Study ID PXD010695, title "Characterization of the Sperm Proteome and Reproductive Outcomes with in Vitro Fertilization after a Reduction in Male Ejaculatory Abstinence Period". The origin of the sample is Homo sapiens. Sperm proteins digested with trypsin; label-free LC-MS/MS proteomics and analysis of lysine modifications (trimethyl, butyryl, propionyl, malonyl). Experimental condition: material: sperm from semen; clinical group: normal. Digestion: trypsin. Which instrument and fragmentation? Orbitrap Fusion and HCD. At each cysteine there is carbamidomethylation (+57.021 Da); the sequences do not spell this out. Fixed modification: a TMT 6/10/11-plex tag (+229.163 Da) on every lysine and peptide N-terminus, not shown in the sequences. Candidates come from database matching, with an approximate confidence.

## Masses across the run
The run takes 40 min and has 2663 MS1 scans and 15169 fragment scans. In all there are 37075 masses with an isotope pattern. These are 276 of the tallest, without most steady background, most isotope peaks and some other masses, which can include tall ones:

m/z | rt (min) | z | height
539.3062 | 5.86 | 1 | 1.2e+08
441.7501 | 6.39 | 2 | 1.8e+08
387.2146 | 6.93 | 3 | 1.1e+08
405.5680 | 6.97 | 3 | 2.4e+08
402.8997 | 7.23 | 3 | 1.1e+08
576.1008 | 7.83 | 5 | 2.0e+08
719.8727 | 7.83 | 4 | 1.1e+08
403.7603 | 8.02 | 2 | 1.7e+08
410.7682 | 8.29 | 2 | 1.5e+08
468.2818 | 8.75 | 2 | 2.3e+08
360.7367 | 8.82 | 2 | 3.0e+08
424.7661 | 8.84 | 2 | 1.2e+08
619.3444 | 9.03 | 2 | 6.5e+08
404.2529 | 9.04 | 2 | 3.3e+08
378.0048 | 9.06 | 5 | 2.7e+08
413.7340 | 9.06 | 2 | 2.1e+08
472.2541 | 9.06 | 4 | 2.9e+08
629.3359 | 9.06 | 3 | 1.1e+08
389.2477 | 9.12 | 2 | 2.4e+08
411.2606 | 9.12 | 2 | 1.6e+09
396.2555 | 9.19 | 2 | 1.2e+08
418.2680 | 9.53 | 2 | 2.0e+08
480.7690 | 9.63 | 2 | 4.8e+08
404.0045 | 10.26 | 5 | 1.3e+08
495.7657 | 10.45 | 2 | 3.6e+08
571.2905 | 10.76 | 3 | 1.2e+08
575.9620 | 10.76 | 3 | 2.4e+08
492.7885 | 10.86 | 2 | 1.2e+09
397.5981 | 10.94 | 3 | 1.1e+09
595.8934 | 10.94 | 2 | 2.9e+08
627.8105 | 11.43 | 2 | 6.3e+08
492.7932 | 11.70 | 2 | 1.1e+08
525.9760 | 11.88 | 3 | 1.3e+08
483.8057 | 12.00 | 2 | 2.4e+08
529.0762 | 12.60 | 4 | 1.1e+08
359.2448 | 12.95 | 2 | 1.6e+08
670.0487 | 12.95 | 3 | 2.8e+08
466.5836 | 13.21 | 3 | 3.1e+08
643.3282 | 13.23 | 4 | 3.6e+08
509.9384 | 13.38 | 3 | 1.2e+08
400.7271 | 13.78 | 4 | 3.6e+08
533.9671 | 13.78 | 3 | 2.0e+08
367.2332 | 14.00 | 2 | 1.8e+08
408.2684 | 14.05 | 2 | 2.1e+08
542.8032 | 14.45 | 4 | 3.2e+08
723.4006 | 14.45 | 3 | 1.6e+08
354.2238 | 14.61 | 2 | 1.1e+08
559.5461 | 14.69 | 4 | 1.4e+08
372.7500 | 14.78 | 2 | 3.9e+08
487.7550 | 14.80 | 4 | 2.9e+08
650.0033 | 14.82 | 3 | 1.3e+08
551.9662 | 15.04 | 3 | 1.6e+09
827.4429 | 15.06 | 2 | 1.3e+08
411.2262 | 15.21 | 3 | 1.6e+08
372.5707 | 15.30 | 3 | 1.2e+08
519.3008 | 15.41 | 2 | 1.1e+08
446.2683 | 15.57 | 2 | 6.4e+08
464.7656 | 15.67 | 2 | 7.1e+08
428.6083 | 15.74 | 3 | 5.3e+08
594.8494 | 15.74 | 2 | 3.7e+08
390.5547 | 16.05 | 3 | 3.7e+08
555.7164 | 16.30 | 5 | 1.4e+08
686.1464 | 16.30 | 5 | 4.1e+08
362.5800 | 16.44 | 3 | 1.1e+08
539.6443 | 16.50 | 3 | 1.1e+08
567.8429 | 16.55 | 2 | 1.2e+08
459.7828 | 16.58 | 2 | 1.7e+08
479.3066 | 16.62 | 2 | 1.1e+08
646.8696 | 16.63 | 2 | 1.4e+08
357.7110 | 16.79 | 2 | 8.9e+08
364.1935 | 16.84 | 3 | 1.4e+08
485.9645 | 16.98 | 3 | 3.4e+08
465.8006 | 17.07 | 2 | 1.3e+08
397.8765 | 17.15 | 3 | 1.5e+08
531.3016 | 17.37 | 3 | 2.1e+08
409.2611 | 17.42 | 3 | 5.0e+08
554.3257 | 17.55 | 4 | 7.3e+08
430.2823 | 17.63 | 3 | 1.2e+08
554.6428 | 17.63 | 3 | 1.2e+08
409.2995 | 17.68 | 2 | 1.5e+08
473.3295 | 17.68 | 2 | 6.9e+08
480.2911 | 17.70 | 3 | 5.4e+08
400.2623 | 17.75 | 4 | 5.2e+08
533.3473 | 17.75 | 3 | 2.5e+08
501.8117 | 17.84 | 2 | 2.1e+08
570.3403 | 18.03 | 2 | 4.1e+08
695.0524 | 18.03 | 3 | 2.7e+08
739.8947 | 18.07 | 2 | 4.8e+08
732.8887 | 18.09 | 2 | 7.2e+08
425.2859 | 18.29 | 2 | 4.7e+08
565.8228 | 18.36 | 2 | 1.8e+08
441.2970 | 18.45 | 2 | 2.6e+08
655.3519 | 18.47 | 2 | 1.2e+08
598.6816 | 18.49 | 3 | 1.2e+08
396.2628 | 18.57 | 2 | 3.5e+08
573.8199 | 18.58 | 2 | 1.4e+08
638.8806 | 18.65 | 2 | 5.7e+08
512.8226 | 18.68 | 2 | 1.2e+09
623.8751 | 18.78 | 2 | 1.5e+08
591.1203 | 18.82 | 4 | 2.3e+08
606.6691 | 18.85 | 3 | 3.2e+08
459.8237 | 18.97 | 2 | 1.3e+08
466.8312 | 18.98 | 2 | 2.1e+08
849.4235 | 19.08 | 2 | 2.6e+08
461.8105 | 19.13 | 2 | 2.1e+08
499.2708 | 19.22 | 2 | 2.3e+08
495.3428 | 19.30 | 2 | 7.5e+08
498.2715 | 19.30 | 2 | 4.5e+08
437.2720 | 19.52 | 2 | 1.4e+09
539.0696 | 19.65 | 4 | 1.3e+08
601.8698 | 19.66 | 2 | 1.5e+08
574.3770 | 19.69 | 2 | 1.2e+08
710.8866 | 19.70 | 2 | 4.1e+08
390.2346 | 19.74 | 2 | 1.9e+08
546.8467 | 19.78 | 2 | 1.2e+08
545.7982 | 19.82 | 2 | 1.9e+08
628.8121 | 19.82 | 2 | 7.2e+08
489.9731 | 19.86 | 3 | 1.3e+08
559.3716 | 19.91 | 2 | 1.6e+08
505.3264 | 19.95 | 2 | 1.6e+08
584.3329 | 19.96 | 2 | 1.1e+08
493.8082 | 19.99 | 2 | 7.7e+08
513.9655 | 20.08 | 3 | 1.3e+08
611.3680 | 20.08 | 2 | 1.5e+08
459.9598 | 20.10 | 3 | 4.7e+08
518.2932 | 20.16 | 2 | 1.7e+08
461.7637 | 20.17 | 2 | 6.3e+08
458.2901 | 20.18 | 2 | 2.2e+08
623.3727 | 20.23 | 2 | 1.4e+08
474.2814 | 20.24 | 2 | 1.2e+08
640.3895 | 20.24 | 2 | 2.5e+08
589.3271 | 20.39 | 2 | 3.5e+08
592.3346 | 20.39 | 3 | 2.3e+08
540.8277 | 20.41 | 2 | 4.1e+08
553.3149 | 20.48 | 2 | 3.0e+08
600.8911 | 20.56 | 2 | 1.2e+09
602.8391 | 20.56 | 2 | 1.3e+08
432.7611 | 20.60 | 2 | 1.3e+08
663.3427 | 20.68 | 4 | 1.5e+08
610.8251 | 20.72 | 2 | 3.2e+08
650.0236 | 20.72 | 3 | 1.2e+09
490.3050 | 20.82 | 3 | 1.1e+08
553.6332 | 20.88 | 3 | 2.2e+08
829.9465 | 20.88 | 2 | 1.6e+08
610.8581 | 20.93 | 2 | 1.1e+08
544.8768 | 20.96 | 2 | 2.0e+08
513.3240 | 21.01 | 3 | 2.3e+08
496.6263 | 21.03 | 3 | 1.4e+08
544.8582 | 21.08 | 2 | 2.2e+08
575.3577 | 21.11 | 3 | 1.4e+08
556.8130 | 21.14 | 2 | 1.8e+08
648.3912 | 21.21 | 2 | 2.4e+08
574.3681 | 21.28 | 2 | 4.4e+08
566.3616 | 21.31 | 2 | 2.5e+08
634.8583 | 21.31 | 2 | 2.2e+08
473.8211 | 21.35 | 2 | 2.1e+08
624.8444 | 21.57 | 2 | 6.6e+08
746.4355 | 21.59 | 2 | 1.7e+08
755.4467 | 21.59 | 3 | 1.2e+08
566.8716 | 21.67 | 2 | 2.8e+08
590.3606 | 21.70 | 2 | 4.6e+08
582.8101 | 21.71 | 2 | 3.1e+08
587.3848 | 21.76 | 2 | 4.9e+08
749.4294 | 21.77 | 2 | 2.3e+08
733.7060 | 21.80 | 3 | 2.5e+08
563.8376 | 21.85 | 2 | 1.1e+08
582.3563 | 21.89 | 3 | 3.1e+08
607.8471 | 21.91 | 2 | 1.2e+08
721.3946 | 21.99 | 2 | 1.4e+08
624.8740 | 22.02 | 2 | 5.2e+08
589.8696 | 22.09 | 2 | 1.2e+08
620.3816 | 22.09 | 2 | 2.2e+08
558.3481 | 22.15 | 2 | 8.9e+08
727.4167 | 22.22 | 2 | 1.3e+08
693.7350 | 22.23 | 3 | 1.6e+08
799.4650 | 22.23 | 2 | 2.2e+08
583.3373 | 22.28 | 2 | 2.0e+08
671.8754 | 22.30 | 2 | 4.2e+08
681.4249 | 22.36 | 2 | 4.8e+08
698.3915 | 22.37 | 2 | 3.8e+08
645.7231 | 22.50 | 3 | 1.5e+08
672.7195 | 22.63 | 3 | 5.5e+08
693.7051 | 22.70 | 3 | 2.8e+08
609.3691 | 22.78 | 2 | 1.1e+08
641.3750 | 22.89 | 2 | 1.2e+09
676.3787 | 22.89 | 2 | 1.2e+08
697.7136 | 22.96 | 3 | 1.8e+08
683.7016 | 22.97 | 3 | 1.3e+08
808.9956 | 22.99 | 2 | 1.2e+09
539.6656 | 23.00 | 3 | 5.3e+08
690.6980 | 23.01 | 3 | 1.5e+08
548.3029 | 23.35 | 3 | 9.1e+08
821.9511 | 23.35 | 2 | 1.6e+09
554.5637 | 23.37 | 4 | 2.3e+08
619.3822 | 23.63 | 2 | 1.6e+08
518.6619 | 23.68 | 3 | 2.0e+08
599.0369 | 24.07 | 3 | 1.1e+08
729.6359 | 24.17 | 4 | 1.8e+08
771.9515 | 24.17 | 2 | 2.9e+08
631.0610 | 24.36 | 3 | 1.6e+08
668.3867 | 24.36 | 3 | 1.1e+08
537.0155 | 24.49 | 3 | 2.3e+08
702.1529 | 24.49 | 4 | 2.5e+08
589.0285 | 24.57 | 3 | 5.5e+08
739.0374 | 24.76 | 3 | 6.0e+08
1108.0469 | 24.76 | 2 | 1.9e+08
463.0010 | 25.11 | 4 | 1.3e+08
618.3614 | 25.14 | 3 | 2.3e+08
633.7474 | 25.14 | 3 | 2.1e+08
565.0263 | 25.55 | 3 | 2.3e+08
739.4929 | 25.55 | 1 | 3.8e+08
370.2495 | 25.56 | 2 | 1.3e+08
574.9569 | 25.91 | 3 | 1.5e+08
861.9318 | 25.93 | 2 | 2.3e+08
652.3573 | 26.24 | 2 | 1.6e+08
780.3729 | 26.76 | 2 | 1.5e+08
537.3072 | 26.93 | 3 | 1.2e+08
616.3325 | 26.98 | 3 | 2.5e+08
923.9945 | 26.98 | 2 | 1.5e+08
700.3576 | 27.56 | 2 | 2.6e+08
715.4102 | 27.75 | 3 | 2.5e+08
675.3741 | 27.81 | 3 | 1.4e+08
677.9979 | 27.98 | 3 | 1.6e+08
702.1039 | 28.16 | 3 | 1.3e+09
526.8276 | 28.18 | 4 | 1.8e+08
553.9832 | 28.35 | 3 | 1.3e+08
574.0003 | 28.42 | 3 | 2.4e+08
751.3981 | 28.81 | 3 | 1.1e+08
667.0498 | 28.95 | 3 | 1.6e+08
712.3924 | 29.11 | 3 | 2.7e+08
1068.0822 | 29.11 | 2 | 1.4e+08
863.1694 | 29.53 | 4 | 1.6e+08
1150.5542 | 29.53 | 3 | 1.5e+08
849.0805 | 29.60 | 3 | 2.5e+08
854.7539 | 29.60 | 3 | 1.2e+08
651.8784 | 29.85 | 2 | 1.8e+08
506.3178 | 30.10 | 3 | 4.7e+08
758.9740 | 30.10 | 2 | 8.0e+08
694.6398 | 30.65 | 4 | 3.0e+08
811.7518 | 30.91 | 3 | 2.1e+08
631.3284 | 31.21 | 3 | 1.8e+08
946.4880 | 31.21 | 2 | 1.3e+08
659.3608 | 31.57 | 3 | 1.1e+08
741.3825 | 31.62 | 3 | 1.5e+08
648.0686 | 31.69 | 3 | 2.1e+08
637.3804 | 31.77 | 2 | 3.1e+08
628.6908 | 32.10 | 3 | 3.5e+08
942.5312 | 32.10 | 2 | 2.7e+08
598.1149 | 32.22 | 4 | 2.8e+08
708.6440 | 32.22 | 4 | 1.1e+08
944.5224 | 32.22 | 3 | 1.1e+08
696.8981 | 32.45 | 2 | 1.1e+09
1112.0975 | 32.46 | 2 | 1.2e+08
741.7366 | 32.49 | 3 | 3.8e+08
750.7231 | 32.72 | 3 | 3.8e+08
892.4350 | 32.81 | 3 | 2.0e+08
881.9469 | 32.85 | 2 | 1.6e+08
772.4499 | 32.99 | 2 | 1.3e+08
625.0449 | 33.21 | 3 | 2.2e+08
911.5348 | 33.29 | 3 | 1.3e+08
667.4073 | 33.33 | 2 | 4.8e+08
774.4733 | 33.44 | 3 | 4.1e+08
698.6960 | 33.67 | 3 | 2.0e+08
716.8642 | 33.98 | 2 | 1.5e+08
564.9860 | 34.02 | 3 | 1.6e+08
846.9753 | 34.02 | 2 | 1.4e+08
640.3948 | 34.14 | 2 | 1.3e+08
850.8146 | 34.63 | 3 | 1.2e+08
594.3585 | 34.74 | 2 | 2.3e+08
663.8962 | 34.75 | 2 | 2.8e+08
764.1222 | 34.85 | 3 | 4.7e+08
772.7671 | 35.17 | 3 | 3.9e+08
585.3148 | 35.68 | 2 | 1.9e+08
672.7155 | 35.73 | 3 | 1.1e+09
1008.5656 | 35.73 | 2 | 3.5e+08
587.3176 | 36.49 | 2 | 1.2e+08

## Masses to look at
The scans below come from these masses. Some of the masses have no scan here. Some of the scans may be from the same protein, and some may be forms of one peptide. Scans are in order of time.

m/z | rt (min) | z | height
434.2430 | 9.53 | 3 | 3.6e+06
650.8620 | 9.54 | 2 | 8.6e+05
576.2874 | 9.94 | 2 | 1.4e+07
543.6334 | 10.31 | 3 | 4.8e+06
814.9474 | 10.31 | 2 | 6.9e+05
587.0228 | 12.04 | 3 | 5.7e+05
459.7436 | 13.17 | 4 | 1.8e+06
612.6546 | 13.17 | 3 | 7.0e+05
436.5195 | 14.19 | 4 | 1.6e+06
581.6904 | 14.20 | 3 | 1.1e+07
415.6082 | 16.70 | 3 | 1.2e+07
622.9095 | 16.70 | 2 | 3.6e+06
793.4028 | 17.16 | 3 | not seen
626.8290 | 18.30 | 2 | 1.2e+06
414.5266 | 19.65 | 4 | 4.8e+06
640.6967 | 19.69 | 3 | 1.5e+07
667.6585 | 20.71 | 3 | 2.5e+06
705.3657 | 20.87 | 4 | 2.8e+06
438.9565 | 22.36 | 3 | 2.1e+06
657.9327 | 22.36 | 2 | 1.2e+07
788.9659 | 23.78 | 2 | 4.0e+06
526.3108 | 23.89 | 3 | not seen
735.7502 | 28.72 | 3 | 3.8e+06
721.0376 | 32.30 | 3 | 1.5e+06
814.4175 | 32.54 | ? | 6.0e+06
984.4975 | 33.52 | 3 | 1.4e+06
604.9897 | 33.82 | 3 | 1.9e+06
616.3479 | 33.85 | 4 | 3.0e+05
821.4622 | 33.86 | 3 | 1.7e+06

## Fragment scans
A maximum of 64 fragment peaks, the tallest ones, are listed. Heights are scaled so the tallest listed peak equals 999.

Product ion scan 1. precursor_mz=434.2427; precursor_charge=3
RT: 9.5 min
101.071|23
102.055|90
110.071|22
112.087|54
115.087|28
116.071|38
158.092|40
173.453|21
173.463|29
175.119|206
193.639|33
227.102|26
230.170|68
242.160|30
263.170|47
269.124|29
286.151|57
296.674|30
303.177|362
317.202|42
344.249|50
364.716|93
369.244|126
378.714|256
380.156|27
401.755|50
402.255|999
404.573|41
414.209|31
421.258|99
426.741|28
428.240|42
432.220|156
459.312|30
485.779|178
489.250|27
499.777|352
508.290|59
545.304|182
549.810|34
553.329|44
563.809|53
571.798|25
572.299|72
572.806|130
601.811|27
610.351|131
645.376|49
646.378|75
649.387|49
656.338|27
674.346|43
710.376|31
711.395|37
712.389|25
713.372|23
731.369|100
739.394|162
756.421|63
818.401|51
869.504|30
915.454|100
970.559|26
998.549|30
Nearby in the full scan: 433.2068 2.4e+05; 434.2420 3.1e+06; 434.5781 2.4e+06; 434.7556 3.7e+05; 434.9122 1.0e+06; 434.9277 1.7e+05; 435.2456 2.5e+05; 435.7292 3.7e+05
Peptide call: RPSGELEQR
Posterior probability: 0.99
Identified fragments: imm Q 101.071, imm E 102.055, imm R-NH3 112.087, y1-NH3 158.092, y1 175.119, b1++ 193.639, tag ion 230.170, y2-NH3 286.151, y2 303.177, b5++ 378.714, y3-H2O 414.209, b6-NH3++ 426.741, parent-H2O+++ 428.240, y3 432.220, b7++ 499.777, y4 545.304, b3-NH3 553.329, b8++ 563.809, b4-NH3 610.351, y5-H2O 656.338, y5 674.346, y6 731.369, b5-NH3 739.394, b5 756.421, y7 818.401, b6 869.504, y8 915.454, a7 970.559, b7 998.549

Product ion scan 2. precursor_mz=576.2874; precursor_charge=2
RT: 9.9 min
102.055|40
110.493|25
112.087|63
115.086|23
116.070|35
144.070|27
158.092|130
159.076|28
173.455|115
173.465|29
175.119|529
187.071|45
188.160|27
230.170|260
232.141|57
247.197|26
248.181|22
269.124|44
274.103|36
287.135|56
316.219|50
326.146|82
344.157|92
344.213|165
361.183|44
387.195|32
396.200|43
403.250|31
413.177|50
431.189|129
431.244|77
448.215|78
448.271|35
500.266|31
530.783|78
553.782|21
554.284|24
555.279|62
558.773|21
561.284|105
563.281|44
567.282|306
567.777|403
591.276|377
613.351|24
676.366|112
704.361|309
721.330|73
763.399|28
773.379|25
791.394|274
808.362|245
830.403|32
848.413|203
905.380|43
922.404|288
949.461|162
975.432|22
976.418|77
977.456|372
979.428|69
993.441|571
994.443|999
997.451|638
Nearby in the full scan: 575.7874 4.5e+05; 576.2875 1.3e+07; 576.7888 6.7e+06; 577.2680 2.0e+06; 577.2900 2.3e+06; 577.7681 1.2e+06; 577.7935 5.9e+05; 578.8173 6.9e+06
Peptide call: NSCISGER
Posterior probability: 0.99
Identified fragments: imm E 102.055, imm R-NH3 112.087, y1-NH3 158.092, internal-GE-CO 159.076, y1 175.119, internal-GE 187.071, tag ion 230.170, internal-SGE 274.103, y2-NH3 287.135, a1 316.219, y3-NH3 344.157, b1 344.213, y3 361.183, a2 403.250, y4-NH3 431.189, b2 431.244, y4 448.215, a3 563.281, parent-H2O++ 567.282, parent-NH3++ 567.777, b3 591.276, a4 676.366, b4 704.361, y6 721.330, a5 763.399, b5-H2O 773.379, b5 791.394, y7 808.362, b6-H2O 830.403, b6 848.413, a7 949.461, b7 977.456

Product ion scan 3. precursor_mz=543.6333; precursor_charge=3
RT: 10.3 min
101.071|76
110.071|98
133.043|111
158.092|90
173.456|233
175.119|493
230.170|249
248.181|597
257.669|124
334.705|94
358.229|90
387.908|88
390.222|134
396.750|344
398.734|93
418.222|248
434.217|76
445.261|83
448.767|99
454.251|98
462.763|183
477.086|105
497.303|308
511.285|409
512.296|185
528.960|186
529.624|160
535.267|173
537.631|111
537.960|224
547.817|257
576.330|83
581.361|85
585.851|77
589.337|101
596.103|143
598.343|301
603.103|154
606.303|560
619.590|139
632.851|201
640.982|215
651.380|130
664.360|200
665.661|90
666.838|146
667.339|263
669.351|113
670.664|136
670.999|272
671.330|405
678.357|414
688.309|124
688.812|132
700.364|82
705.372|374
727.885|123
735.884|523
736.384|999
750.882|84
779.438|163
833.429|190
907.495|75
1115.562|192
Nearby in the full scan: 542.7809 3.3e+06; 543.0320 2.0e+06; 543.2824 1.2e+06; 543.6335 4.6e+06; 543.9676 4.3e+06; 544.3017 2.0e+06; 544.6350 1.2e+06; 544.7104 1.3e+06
Peptide call: QRPGQQVATCVR
Posterior probability: 0.99
Identified fragments: imm Q 101.071, imm C(cam) 133.043, y1-NH3 158.092, y1 175.119, tag ion 230.170, b2++ 257.669, b4++ 334.705, b1 358.229, b5-NH3++ 390.222, b5++ 398.734, y3 434.217, b6-NH3++ 454.251, b6++ 462.763, b2-NH3 497.303, b7++ 512.296, y4 535.267, parent-H2O+++ 537.631, parent-NH3+++ 537.960, b8++ 547.817, b9-H2O++ 589.337, b9++ 598.343, y5 606.303, b4-NH3 651.380, b10-H2O++ 669.351, b10++ 678.357, y6 705.372, b11++ 727.885, b5-NH3 779.438, y7 833.429, b6-NH3 907.495, y10 1115.562

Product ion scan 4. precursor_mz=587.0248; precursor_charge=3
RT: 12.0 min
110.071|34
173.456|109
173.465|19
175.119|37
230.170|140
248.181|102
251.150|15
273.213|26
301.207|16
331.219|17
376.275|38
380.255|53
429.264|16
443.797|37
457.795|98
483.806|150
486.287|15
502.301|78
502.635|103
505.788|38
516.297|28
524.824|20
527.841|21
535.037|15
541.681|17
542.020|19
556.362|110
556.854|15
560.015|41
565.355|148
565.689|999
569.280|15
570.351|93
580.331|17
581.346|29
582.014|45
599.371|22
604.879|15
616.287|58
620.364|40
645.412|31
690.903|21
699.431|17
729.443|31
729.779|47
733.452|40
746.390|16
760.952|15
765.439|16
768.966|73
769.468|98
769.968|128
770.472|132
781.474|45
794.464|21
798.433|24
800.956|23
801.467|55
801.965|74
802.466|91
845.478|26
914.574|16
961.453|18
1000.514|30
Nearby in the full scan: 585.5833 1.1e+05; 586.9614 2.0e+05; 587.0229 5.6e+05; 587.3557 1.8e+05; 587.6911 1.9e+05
Peptide call: AQQKPQPM[Oxidation]K
Posterior probability: 0.90
Identified fragments: tag ion 230.170, a1 273.213, b1 301.207, y1 376.275, b2 429.264, b4++ 457.795, y3-CH4SO 556.362, parent-CH4SO+++ 565.689, b6++ 570.351, parent-NH3+++ 581.346, y3 620.364, y5-CH4SO 781.474, y5 845.478, b4 914.574

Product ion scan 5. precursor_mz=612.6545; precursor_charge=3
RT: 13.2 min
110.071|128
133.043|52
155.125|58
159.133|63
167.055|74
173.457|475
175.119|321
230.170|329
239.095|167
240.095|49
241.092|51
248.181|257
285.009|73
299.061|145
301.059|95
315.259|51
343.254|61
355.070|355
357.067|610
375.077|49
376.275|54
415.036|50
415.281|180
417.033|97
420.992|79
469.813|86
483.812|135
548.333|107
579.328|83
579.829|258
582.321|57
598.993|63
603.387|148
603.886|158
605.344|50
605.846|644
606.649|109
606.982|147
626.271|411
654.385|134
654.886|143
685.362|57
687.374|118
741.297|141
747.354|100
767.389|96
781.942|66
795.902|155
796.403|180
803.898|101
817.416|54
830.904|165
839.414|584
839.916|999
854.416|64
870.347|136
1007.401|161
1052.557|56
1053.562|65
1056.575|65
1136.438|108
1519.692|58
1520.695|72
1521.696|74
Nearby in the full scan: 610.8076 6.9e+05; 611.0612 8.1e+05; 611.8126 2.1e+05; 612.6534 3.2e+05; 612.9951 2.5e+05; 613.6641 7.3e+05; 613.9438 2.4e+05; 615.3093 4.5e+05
Peptide call: LKEHEDYCGAR
Posterior probability: 0.99
Identified fragments: imm H 110.071, imm C(cam) 133.043, y1 175.119, tag ion 230.170, a1 315.259, b1 343.254, b3++ 415.281, b4++ 483.812, b5++ 548.333, b6++ 605.846, parent-H2O+++ 606.649, parent-NH3+++ 606.982, y5 626.271, b7++ 687.374, y6 741.297, y10++ 747.354, b8++ 767.389, b9++ 795.902, b9++ 13C 796.403, y7 870.347, y8 1007.401, y9 1136.438

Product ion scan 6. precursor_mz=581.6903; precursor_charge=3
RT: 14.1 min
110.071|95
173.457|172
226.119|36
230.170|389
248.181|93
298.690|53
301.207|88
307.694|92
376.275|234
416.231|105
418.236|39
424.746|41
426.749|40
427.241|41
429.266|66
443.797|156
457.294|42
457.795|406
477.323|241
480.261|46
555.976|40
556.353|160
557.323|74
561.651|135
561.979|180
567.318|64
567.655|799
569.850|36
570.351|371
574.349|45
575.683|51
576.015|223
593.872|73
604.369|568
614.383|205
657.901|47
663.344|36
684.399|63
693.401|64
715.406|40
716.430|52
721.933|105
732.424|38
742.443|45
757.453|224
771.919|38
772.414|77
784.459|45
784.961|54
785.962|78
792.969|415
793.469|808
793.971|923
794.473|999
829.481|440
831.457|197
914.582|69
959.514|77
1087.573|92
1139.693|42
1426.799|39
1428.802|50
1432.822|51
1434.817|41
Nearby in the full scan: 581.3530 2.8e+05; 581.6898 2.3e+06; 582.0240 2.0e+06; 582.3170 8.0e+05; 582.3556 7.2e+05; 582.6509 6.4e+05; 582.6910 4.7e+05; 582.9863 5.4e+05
Relative to scan 4, this peptide measures about 16.00 Da lighter. The peaks in common include that scan's b1, b2, b4, b4++, b6++ and y1. Moved by the same mass: scan 4's y3 to 604.369, y5 to 829.481.
Peptide call: AQQKPQPMK
Posterior probability: 0.99
Identified fragments: tag ion 230.170, b1 301.207, y1 376.275, b2 429.266, b4++ 457.795, b3 557.323, b6++ 570.351, parent-H2O+++ 575.683, parent-NH3+++ 576.015, y6++ 593.872, y3 604.369, internal-QQK 614.383, y7++ 657.901, b8++ 684.399, y4-NH3 715.406, y8++ 721.933, y4 732.424, y5 829.481, b4 914.582, b6 1139.693

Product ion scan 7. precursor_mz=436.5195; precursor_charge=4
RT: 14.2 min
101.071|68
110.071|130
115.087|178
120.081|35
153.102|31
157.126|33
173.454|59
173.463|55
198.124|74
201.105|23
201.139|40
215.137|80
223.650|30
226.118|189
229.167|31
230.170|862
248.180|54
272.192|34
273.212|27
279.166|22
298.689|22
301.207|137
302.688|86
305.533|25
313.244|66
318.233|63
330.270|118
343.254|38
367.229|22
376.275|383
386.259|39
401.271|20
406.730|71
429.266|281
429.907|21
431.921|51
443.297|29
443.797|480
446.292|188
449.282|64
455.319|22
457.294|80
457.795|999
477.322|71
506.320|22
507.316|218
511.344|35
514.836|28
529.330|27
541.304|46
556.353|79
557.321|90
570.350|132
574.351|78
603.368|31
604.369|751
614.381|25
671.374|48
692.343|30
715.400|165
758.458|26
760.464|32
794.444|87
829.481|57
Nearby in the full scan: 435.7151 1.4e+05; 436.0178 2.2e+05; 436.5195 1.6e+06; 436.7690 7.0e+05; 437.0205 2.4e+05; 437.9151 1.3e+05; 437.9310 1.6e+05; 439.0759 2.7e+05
Same neutral mass as scan 6, in a different charge state and at about the same time. The peaks in common include scan 6's b1, b2, b3, b4++, b6++, y1, y3 and y5.
Peptide call: AQQKPQPMK
Posterior probability: 0.99
Identified fragments: imm Q 101.071, internal-PQ-CO 198.124, internal-PQ 226.118, tag ion 230.170, a1 273.212, b1 301.207, y3++ 302.688, y1 376.275, a2 401.271, y5-NH3++ 406.730, b2 429.266, b4-NH3++ 449.282, internal-KP 455.319, b4++ 457.795, b5++ 506.320, y2 507.316, a3 529.330, b3 557.321, b6++ 570.350, y3 604.369, internal-QQK 614.381, y4-NH3 715.400, y5 829.481

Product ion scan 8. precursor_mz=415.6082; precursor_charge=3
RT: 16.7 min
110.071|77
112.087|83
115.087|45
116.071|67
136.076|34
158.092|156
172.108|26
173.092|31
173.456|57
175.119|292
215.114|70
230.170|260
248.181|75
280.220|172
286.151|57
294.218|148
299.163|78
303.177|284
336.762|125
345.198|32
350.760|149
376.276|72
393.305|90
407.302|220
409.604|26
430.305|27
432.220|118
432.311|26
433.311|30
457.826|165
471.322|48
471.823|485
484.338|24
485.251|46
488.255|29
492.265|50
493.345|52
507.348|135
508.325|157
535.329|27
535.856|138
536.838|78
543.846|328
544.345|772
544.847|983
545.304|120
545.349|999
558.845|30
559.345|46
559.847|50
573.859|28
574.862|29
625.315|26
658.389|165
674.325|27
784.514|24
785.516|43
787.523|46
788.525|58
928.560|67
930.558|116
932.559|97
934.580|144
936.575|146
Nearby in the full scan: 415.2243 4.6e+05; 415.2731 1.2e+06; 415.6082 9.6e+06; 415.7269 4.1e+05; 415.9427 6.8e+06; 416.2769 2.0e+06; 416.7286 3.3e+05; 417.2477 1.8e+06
Peptide call: KLLEAGR
Posterior probability: 0.99
Identified fragments: imm R-NH3 112.087, y1-NH3 158.092, y1 175.119, y2-NH3 215.114, tag ion 230.170, y3-NH3 286.151, b1++ 294.218, y3 303.177, b2++ 350.760, b3++ 407.302, parent-H2O+++ 409.604, y4 432.220, b4++ 471.823, b6++ 535.856, y5 545.304, y6 658.389

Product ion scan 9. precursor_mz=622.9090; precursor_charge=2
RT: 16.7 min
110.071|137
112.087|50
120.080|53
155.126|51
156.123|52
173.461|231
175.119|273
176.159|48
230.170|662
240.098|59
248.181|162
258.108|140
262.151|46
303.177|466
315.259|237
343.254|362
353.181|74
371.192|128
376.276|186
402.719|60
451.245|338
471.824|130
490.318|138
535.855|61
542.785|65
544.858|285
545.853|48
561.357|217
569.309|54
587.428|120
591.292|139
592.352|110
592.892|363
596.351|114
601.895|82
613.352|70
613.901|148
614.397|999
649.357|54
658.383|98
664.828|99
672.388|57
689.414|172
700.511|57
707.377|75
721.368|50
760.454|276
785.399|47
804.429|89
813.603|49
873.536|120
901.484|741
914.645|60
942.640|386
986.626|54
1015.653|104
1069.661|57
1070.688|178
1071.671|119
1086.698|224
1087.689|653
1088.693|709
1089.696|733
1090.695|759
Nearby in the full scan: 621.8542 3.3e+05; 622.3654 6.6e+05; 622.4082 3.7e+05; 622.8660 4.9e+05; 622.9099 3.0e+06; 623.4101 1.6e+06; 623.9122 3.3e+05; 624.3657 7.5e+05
The same neutral mass as scan 8, in a different charge state and at about the same time. Recurring here: scan 8's b4++, b6++, y1, y3 and y6.
Peptide call: KLLEAGR
Posterior probability: 0.95
Identified fragments: imm R-NH3 112.087, y1 175.119, tag ion 230.170, internal-EAG-H2O 240.098, internal-EAG 258.108, y3 303.177, internal-LEAG 371.192, b4++ 471.824, b6++ 535.855, b1 587.428, parent-H2O++ 613.901, parent-NH3++ 614.397, y6 658.383, b2 700.511, b3 813.603, a4 914.645, b4 942.640, b6 1070.688

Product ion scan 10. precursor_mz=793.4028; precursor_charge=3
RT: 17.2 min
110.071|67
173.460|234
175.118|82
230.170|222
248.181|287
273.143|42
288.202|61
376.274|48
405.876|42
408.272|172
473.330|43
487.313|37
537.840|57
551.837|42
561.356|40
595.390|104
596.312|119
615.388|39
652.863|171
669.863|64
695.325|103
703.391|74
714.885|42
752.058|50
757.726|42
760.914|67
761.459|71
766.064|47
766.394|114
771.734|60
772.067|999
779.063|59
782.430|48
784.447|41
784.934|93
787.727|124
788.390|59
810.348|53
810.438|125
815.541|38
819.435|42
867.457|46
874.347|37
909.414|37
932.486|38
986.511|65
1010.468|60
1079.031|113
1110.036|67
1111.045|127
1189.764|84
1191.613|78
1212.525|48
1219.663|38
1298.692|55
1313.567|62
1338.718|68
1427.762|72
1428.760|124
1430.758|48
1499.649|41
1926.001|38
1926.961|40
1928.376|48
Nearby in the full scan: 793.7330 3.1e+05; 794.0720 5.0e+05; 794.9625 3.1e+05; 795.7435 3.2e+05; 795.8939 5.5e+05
Peptide call: KVEWTSDTVDNEHM[Oxidation]GR
Posterior probability: 0.99
Identified fragments: imm H 110.071, y1 175.118, tag ion 230.170, b3++ 408.272, b5++ 551.837, b7++ 652.863, y6-CH4SO 695.325, b8++ 703.391, parent-CH4SO+++ 772.067, parent-NH3+++ 787.727, y7-CH4SO 810.348, b10++ 810.438, b3 815.541, b11++ 867.457, y7 874.347, y8-CH4SO 909.414, y9-CH4SO 1010.468, y11-CH4SO 1212.525, y12-CH4SO 1313.567, y13-CH4SO 1499.649

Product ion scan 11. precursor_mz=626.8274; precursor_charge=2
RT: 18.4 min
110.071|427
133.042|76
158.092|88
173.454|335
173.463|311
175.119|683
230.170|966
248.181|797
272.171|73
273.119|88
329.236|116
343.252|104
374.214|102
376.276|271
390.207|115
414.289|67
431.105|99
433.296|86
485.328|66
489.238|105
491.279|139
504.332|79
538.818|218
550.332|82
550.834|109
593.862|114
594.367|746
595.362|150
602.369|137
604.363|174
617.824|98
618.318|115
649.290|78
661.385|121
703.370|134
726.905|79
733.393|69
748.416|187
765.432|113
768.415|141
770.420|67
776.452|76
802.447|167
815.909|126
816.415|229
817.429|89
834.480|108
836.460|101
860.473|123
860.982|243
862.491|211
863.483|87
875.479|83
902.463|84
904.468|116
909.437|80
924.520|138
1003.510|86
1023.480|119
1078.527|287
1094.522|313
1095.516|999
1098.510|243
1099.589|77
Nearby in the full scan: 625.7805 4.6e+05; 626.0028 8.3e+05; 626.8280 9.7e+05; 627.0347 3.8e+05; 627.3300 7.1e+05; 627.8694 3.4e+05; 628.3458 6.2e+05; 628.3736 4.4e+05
Peptide call: GGFLGSSQDR
Posterior probability: 0.99
Identified fragments: y1-NH3 158.092, y1 175.119, tag ion 230.170, y2-NH3 273.119, b3 491.279, b4 604.363, parent-H2O++ 617.824, parent-NH3++ 618.318, y6 649.290, b5 661.385, b6 748.416, b7-H2O 817.429, y8 909.437, b9 1078.527

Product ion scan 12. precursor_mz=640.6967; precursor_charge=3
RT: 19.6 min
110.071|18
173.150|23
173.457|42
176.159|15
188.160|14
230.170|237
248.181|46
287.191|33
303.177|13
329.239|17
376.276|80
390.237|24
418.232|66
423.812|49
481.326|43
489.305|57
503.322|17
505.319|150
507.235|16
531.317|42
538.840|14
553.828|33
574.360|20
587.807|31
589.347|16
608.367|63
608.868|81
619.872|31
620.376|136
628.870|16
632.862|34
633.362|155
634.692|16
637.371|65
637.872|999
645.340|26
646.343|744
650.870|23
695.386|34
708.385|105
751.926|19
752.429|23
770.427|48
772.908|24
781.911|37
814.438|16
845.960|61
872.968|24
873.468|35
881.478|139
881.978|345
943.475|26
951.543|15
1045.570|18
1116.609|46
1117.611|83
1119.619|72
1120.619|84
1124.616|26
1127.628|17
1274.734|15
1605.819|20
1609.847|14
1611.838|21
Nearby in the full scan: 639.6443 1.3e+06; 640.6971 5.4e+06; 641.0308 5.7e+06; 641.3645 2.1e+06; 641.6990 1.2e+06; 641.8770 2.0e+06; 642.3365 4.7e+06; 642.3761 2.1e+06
Peptide call: GMLDPAEKDEK
Posterior probability: 0.99
Identified fragments: tag ion 230.170, b1 287.191, y1 376.276, a2 390.237, b2 418.232, y4++ 489.305, a3 503.322, y2 505.319, b3 531.317, y5++ 553.828, y6++ 589.347, y7-H2O++ 628.870, parent-H2O+++ 634.692, y7++ 637.872, b4 646.343, b8++ 650.870, y8++ 695.386, b9++ 708.385, y9++ 751.926, y9++ 13C 752.429, internal-PAEKD 770.427, b10++ 772.908, b6 814.438, b7 943.475, y7 1274.734

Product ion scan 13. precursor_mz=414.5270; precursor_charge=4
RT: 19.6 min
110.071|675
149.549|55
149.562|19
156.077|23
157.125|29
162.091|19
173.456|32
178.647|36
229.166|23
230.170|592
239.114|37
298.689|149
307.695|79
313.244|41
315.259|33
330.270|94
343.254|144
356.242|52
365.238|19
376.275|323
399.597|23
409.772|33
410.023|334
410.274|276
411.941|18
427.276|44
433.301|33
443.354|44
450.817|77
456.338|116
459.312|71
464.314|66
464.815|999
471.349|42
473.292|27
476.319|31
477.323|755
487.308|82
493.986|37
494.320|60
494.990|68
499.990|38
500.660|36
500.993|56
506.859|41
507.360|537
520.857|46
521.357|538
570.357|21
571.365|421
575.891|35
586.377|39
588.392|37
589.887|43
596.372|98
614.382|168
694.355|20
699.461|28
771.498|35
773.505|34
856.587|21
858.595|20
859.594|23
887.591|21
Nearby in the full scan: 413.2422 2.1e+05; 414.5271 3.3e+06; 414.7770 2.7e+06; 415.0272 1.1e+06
Peptide call: LIDKIHTK
Posterior probability: 0.99
Identified fragments: imm H 110.071, tag ion 230.170, internal-HT 239.114, y3-H2O++ 298.689, y3++ 307.695, a1 315.259, b1 343.254, y1 376.275, parent-H2O++++ 410.023, parent-NH3++++ 410.274, b7+++ 427.276, internal-KI-CO 443.354, b2 456.338, y2-H2O 459.312, b4++ 464.815, internal-KI 471.349, internal-DK 473.292, y2 477.323, b5++ 521.357, b3 571.365, internal-IDK 586.377, b6++ 589.887, y3-H2O 596.372, y3 614.382, internal-IDKI 699.461

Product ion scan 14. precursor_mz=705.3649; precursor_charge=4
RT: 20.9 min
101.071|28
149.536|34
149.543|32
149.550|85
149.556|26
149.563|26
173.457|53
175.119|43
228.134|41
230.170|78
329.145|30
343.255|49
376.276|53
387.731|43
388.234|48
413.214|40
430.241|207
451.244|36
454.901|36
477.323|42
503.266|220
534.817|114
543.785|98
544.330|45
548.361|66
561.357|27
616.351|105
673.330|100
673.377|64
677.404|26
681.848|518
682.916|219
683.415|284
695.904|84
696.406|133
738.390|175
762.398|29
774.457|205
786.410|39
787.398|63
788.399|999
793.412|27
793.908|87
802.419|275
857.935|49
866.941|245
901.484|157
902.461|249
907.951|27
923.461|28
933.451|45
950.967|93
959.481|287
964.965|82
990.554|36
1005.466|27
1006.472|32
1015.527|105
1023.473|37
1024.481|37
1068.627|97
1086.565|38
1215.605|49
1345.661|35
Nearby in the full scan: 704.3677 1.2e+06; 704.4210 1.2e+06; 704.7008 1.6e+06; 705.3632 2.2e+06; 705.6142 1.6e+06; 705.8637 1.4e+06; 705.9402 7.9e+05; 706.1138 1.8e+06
Peptide call: TGDLGDINAEQLPGREHLNEPGTR
Posterior probability: 0.99
Identified fragments: imm Q 101.071, y1 175.119, internal-IN 228.134, tag ion 230.170, internal-AEQ 329.145, y4-NH3 413.214, y4 430.241, y12+++ 454.901, b3 503.266, b4 616.351, y6 673.330, b5 673.377, y12++ 681.848, y13++ 738.390, y7 786.410, b6 788.399, y14-H2O++ 793.412, y14-NH3++ 793.908, y14++ 802.419, y15-H2O++ 857.935, y15++ 866.941, b7 901.484, y16++ 902.461, y8 923.461, y17-NH3++ 950.967, y17++ 959.481, b8 1015.527, b9 1086.565, b10 1215.605, y12-NH3 1345.661

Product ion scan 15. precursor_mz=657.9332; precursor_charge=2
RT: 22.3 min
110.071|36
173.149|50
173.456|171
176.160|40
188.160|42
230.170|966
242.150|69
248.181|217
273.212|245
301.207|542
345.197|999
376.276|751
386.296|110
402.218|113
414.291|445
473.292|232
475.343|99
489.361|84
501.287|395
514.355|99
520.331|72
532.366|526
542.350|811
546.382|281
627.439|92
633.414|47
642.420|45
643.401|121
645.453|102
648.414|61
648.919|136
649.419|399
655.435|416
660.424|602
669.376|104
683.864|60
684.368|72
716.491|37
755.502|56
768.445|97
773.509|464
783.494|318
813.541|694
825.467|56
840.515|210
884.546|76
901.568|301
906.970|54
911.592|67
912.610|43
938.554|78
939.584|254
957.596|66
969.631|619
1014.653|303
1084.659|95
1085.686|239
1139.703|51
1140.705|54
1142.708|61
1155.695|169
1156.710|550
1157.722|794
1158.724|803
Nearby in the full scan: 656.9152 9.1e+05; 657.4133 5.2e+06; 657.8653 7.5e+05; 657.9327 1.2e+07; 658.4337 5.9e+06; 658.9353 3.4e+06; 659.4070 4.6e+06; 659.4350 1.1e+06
Peptide call: ALQIQGVK
Posterior probability: 0.99
Identified fragments: tag ion 230.170, internal-LQ 242.150, a1 273.212, b1 301.207, y1 376.276, a2 386.296, b2 414.291, y2 475.343, a3 514.355, y3 532.366, b3 542.350, a4 627.439, y4-NH3 643.401, parent-H2O++ 648.919, parent-NH3++ 649.419, b4 655.435, y4 660.424, a5 755.502, y5 773.509, b5 783.494, b6 840.515, y6-NH3 884.546, y6 901.568, a7 911.592, b7 939.584, y7 1014.653

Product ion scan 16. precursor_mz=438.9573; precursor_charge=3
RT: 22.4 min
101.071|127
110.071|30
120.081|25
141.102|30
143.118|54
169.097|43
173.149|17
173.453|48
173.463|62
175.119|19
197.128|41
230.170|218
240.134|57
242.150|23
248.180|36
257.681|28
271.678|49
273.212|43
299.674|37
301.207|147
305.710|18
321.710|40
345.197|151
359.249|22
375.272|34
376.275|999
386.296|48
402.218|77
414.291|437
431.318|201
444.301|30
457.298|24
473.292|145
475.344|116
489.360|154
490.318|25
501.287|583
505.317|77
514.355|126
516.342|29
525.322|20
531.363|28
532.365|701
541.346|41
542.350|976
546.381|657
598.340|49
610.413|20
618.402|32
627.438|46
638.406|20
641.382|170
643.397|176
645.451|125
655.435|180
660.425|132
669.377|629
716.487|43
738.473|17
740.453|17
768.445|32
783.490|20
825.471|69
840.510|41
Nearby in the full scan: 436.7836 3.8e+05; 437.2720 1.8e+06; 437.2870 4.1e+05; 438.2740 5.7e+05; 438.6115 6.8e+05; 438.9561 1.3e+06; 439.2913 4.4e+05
The same neutral mass as scan 15, in a different charge state and at about the same time. Shared peaks include scan 15's b3, b4, b5, b6, y1, y2, y3 and y4.
Peptide call: ALQIQGVK
Posterior probability: 0.99
Identified fragments: imm Q 101.071, tag ion 230.170, internal-LQ 242.150, a1 273.212, b1 301.207, y1-NH3 359.249, y1 376.275, a2 386.296, b2 414.291, y2 475.344, a3 514.355, b3-NH3 525.322, y3 532.365, b3 542.350, a4 627.438, b4-NH3 638.406, y4-NH3 643.397, b4 655.435, y4 660.425, b5 783.490, b6 840.510

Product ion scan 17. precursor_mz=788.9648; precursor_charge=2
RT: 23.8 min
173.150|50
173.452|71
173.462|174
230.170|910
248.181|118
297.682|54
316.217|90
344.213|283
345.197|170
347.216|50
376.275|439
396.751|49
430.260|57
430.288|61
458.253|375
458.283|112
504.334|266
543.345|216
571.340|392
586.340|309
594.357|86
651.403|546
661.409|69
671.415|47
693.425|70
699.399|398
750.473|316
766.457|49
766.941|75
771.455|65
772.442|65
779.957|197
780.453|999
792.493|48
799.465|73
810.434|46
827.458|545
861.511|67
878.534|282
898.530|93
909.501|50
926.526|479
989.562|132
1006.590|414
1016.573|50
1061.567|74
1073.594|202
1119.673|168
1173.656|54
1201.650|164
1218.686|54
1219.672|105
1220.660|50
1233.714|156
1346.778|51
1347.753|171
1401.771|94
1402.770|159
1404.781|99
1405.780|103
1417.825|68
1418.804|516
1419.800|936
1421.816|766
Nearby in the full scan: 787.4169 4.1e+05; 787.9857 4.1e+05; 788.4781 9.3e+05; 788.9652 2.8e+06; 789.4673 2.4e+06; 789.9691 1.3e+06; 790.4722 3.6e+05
Peptide call: NNIQQVFQK
Posterior probability: 0.99
Identified fragments: tag ion 230.170, a1 316.217, b1 344.213, y1 376.275, a2 430.260, b2 458.253, y2 504.334, a3 543.345, b3 571.340, y3 651.403, b4 699.399, y4 750.473, parent-H2O++ 779.957, parent-NH3++ 780.453, a5 799.465, b5-NH3 810.434, b5 827.458, y5-NH3 861.511, y5 878.534, a6 898.530, b6-NH3 909.501, b6 926.526, y6-NH3 989.562, y6 1006.590, b7 1073.594, y7 1119.673, a8 1173.656, b8 1201.650, y8 1233.714

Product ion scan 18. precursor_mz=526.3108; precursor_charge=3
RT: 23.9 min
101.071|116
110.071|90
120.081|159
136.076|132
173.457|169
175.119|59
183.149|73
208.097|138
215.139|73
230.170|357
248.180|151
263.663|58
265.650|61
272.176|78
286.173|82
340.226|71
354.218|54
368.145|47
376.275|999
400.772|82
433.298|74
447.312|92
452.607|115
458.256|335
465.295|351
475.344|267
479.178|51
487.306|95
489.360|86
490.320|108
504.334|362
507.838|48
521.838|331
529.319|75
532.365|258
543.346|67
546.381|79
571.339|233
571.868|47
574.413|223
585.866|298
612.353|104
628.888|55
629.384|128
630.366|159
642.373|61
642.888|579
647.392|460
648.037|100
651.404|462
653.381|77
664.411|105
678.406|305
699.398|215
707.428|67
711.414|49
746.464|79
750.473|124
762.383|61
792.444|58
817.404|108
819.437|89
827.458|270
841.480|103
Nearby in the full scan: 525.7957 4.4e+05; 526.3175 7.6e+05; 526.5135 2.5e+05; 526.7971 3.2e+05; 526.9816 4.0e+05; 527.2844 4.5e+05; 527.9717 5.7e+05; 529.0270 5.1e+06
The same neutral mass as scan 17, in a different charge state and at about the same time. The peaks in common include scan 17's b2, b3, b4, b5, y1, y2, y3 and y4.
Peptide call: NNIQQVFQK
Posterior probability: 0.99
Identified fragments: imm Q 101.071, imm F 120.081, tag ion 230.170, y1 376.275, b2 458.256, y2-NH3 487.306, y2 504.334, a3 543.346, b3 571.339, y3 651.404, b4 699.398, y4 750.473, b5 827.458

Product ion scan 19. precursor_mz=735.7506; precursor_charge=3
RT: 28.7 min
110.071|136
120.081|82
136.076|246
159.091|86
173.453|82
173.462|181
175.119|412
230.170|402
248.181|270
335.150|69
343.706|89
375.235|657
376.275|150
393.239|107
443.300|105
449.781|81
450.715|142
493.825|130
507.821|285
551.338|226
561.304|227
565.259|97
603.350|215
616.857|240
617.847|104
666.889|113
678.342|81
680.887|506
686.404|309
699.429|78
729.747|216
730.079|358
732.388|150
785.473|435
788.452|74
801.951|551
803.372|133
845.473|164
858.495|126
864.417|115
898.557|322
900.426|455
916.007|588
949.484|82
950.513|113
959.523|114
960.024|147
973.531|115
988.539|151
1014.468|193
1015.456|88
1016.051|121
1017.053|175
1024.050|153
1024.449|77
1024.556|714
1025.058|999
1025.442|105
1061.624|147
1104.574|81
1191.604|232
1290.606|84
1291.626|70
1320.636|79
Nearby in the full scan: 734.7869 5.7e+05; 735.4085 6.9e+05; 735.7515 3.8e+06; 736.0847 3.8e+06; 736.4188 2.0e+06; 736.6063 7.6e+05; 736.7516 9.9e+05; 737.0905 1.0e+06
Peptide call: GQKLESMQLELDSLR
Posterior probability: 0.99
Identified fragments: y1 175.119, tag ion 230.170, y3 375.235, b4++ 443.300, b5++ 507.821, b6++ 551.338, y5 603.350, b7++ 616.857, b8++ 680.887, parent-H2O+++ 729.747, parent-NH3+++ 730.079, y6 732.388, b10++ 801.951, y7 845.473, b11++ 858.495, b12++ 916.007, b13-H2O++ 950.513, b13++ 959.523, y14++ 960.024, y8 973.531, y9 1104.574, y10 1191.604, y11 1320.636

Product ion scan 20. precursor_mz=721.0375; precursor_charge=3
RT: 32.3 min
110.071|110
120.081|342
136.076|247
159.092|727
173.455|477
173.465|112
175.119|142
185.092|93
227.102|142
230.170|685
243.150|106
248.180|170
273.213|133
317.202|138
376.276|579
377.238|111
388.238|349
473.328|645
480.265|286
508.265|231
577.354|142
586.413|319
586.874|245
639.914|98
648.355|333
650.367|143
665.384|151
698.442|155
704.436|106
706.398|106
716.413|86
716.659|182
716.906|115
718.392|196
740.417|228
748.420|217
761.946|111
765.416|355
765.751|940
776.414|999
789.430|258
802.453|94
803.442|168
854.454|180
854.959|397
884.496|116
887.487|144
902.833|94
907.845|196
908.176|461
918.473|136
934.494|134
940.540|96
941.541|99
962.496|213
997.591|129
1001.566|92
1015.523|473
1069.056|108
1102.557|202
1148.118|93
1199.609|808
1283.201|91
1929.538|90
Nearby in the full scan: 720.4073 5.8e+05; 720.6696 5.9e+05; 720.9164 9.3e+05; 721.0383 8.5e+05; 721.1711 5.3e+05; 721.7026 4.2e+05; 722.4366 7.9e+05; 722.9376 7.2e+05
Peptide call: SAPYQWPSPEAGIELMR
Posterior probability: 0.99
Identified fragments: imm Y 136.076, imm W 159.092, y1 175.119, tag ion 230.170, b1 317.202, b2 388.238, y9++ 508.265, b4 648.355, y6 718.392, a5 748.420, b5 776.414, y7 789.430, y8 918.473, a6 934.494, b6 962.496, y9 1015.523, y10 1102.557, y11 1199.609

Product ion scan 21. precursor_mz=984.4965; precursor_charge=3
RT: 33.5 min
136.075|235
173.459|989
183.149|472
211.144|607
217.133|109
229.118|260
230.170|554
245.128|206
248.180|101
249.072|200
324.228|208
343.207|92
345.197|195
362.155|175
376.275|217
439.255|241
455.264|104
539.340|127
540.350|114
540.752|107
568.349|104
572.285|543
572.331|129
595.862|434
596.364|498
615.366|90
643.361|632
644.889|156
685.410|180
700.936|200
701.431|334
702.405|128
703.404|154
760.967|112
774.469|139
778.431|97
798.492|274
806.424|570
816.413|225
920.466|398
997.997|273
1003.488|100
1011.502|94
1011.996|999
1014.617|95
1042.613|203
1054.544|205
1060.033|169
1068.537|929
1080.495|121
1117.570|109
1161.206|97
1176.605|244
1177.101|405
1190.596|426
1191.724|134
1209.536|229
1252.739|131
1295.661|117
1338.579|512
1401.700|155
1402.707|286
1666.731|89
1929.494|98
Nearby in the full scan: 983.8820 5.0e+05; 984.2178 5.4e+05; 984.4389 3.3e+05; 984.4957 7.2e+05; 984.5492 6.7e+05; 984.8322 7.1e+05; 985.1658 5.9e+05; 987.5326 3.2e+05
Peptide call: DINAYNCEEPTEKLPFPIIDD
Posterior probability: 0.99
Identified fragments: imm Y 136.075, internal-LP-CO 183.149, internal-LP 211.144, internal-PF-CO 217.133, internal-ID 229.118, tag ion 230.170, internal-PF 245.128, y2 249.072, internal-PII 324.228, b1 345.197, y3 362.155, internal-PIID 439.255, internal-LPFP 455.264, internal-PFPII 568.349, a4 615.366, b4 643.361, internal-PTEK 685.410, a5 778.431, internal-PTEKL 798.492, b5 806.424, y7 816.413, b6 920.466, b13-NH3++ 1003.488, b13++ 1011.996, b14-NH3++ 1060.033, b14++ 1068.537, b7 1080.495, b16++ 1190.596, b8 1209.536, b18++ 1295.661, b9 1338.579

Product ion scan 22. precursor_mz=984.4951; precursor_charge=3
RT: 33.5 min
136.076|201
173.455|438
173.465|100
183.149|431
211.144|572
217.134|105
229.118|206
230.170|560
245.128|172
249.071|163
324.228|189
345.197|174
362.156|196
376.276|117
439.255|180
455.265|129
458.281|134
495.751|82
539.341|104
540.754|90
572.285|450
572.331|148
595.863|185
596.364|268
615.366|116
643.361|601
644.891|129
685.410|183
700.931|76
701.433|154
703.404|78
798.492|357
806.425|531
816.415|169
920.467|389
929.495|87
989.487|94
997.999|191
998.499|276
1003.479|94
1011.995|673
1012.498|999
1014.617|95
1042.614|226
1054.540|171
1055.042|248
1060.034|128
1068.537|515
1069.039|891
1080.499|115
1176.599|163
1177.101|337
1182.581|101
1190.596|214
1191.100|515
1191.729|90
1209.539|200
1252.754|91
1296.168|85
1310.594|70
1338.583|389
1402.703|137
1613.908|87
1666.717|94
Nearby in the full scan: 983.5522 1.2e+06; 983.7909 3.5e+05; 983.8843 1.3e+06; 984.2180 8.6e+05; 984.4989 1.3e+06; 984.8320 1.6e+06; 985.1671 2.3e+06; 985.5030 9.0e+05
The same precursor as scan 21 and at about the same time. Shared peaks include that scan's b8, b9, b13++, b14++, b16++, y2, y3 and y7.
Peptide call: DINAYNCEEPTEKLPFPIIDD
Posterior probability: 0.99
Identified fragments: imm Y 136.076, tag ion 230.170, y2 249.071, internal-PII 324.228, b1 345.197, y3 362.156, internal-PIID 439.255, internal-LPFP 455.265, b2 458.281, a4 615.366, b4 643.361, internal-PTEK 685.410, internal-PTEKL 798.492, b5 806.425, y7 816.415, b6 920.467, y8 929.495, b13-NH3++ 1003.479, b13++ 1011.995, b13++ 13C 1012.498, b14-NH3++ 1060.034, b14++ 1068.537, b14++ 13C 1069.039, b7 1080.499, b16++ 1190.596, b16++ 13C 1191.100, b8 1209.539, a9 1310.594, b9 1338.583, y12 1613.908

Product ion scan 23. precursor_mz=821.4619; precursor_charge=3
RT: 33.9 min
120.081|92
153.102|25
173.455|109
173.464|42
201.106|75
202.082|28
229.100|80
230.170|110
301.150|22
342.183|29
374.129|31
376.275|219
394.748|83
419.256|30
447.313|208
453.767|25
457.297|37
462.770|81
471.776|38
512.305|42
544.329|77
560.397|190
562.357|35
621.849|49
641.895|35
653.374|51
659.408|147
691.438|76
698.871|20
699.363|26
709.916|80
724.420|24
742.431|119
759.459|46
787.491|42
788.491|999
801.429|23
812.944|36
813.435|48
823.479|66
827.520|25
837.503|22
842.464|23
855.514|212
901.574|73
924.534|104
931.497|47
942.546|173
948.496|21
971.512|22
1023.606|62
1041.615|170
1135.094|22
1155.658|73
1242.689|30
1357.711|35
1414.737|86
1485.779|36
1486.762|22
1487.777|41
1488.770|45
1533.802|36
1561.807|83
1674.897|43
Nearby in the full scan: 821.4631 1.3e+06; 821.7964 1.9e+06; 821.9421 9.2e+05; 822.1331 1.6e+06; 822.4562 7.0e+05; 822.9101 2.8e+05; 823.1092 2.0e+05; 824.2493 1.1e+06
Peptide call: LNSPTLSVNSDGFIPMLAK
Posterior probability: 0.99
Identified fragments: imm F 120.081, internal-PM-CO 201.106, internal-NS 202.082, internal-PM 229.100, tag ion 230.170, internal-SVN 301.150, internal-IPM 342.183, internal-NSDG 374.129, y1 376.275, y5++ 394.748, y2 447.313, b2 457.297, b3 544.329, y3 560.397, y4 691.438, b5-H2O 724.420, b5 742.431, y5 788.491, a6 827.520, b6-H2O 837.503, b6 855.514, y6 901.574, b7-H2O 924.534, b7 942.546, b8-H2O 1023.606, b8 1041.615, b9 1155.658, b10 1242.689, b11 1357.711, b12 1414.737, a13 1533.802, b13 1561.807, b14 1674.897

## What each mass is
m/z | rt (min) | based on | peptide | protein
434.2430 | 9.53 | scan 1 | RPSGELEQR | ODAD4
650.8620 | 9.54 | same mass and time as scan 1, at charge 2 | RPSGELEQR | ODAD4
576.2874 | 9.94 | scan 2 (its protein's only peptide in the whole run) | NSCISGER | LGALSL (rests on one peptide)
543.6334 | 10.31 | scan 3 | QRPGQQVATCVR | CSDE1
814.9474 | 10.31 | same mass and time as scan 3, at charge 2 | QRPGQQVATCVR | CSDE1
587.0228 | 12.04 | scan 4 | AQQKPQPM[Oxidation]K | ODAD4
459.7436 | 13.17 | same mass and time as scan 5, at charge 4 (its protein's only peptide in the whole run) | LKEHEDYCGAR | TRAFD1 (rests on one peptide)
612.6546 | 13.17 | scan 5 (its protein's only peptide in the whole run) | LKEHEDYCGAR | TRAFD1 (rests on one peptide)
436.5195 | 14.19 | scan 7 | AQQKPQPMK | ODAD4
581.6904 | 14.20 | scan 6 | AQQKPQPMK | ODAD4
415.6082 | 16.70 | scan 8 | KLLEAGR | ODAD4
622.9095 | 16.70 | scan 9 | KLLEAGR | ODAD4
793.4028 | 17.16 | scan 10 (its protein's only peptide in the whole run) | KVEWTSDTVDNEHM[Oxidation]GR | PPP1R11 (rests on one peptide)
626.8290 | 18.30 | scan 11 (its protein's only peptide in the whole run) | GGFLGSSQDR | AGTRAP (rests on one peptide)
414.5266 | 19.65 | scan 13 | LIDKIHTK | CCDC183
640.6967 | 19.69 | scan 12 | GMLDPAEKDEK | PRDX6
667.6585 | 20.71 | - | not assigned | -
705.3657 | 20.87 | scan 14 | TGDLGDINAEQLPGREHLNEPGTR | PLAA
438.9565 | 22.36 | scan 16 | ALQIQGVK | CCDC183
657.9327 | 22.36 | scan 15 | ALQIQGVK | CCDC183
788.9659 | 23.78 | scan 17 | NNIQQVFQK | COG3
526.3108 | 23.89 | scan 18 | NNIQQVFQK | COG3
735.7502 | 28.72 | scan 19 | GQKLESMQLELDSLR | CCDC183
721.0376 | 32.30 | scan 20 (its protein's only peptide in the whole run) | SAPYQWPSPEAGIELMR | AFAP1L2 (rests on one peptide)
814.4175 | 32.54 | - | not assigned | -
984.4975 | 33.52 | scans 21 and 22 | DINAYNCEEPTEKLPFPIIDD | PRDX6
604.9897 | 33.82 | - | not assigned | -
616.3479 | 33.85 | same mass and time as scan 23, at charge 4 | LNSPTLSVNSDGFIPMLAK | COG3
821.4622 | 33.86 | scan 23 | LNSPTLSVNSDGFIPMLAK | COG3

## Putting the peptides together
- Scans 1, 4, 6, 7, 8 and 9: 3 peptides of Outer dynein arm-docking complex subunit 4 (ODAD4, Q96NG3). These scans cover residues 157-165, 599-605 and 614-622 of its 672 residues.
- Scans 12, 21 and 22: 2 peptides of Peroxiredoxin-6 (PRDX6, P30041). These scans cover residues 85-105 and 115-125 of its 224 residues.
- Scans 13, 15, 16 and 19: 3 peptides of Coiled-coil domain-containing protein 183 (CCDC183, Q5T5S1). These scans cover residues 28-35, 118-132 and 249-256 of its 534 residues.
- Scans 17, 18 and 23: 2 peptides of Conserved oligomeric Golgi complex subunit 3 (COG3, Q96JB2). These scans cover residues 210-228 and 787-795 of its 828 residues.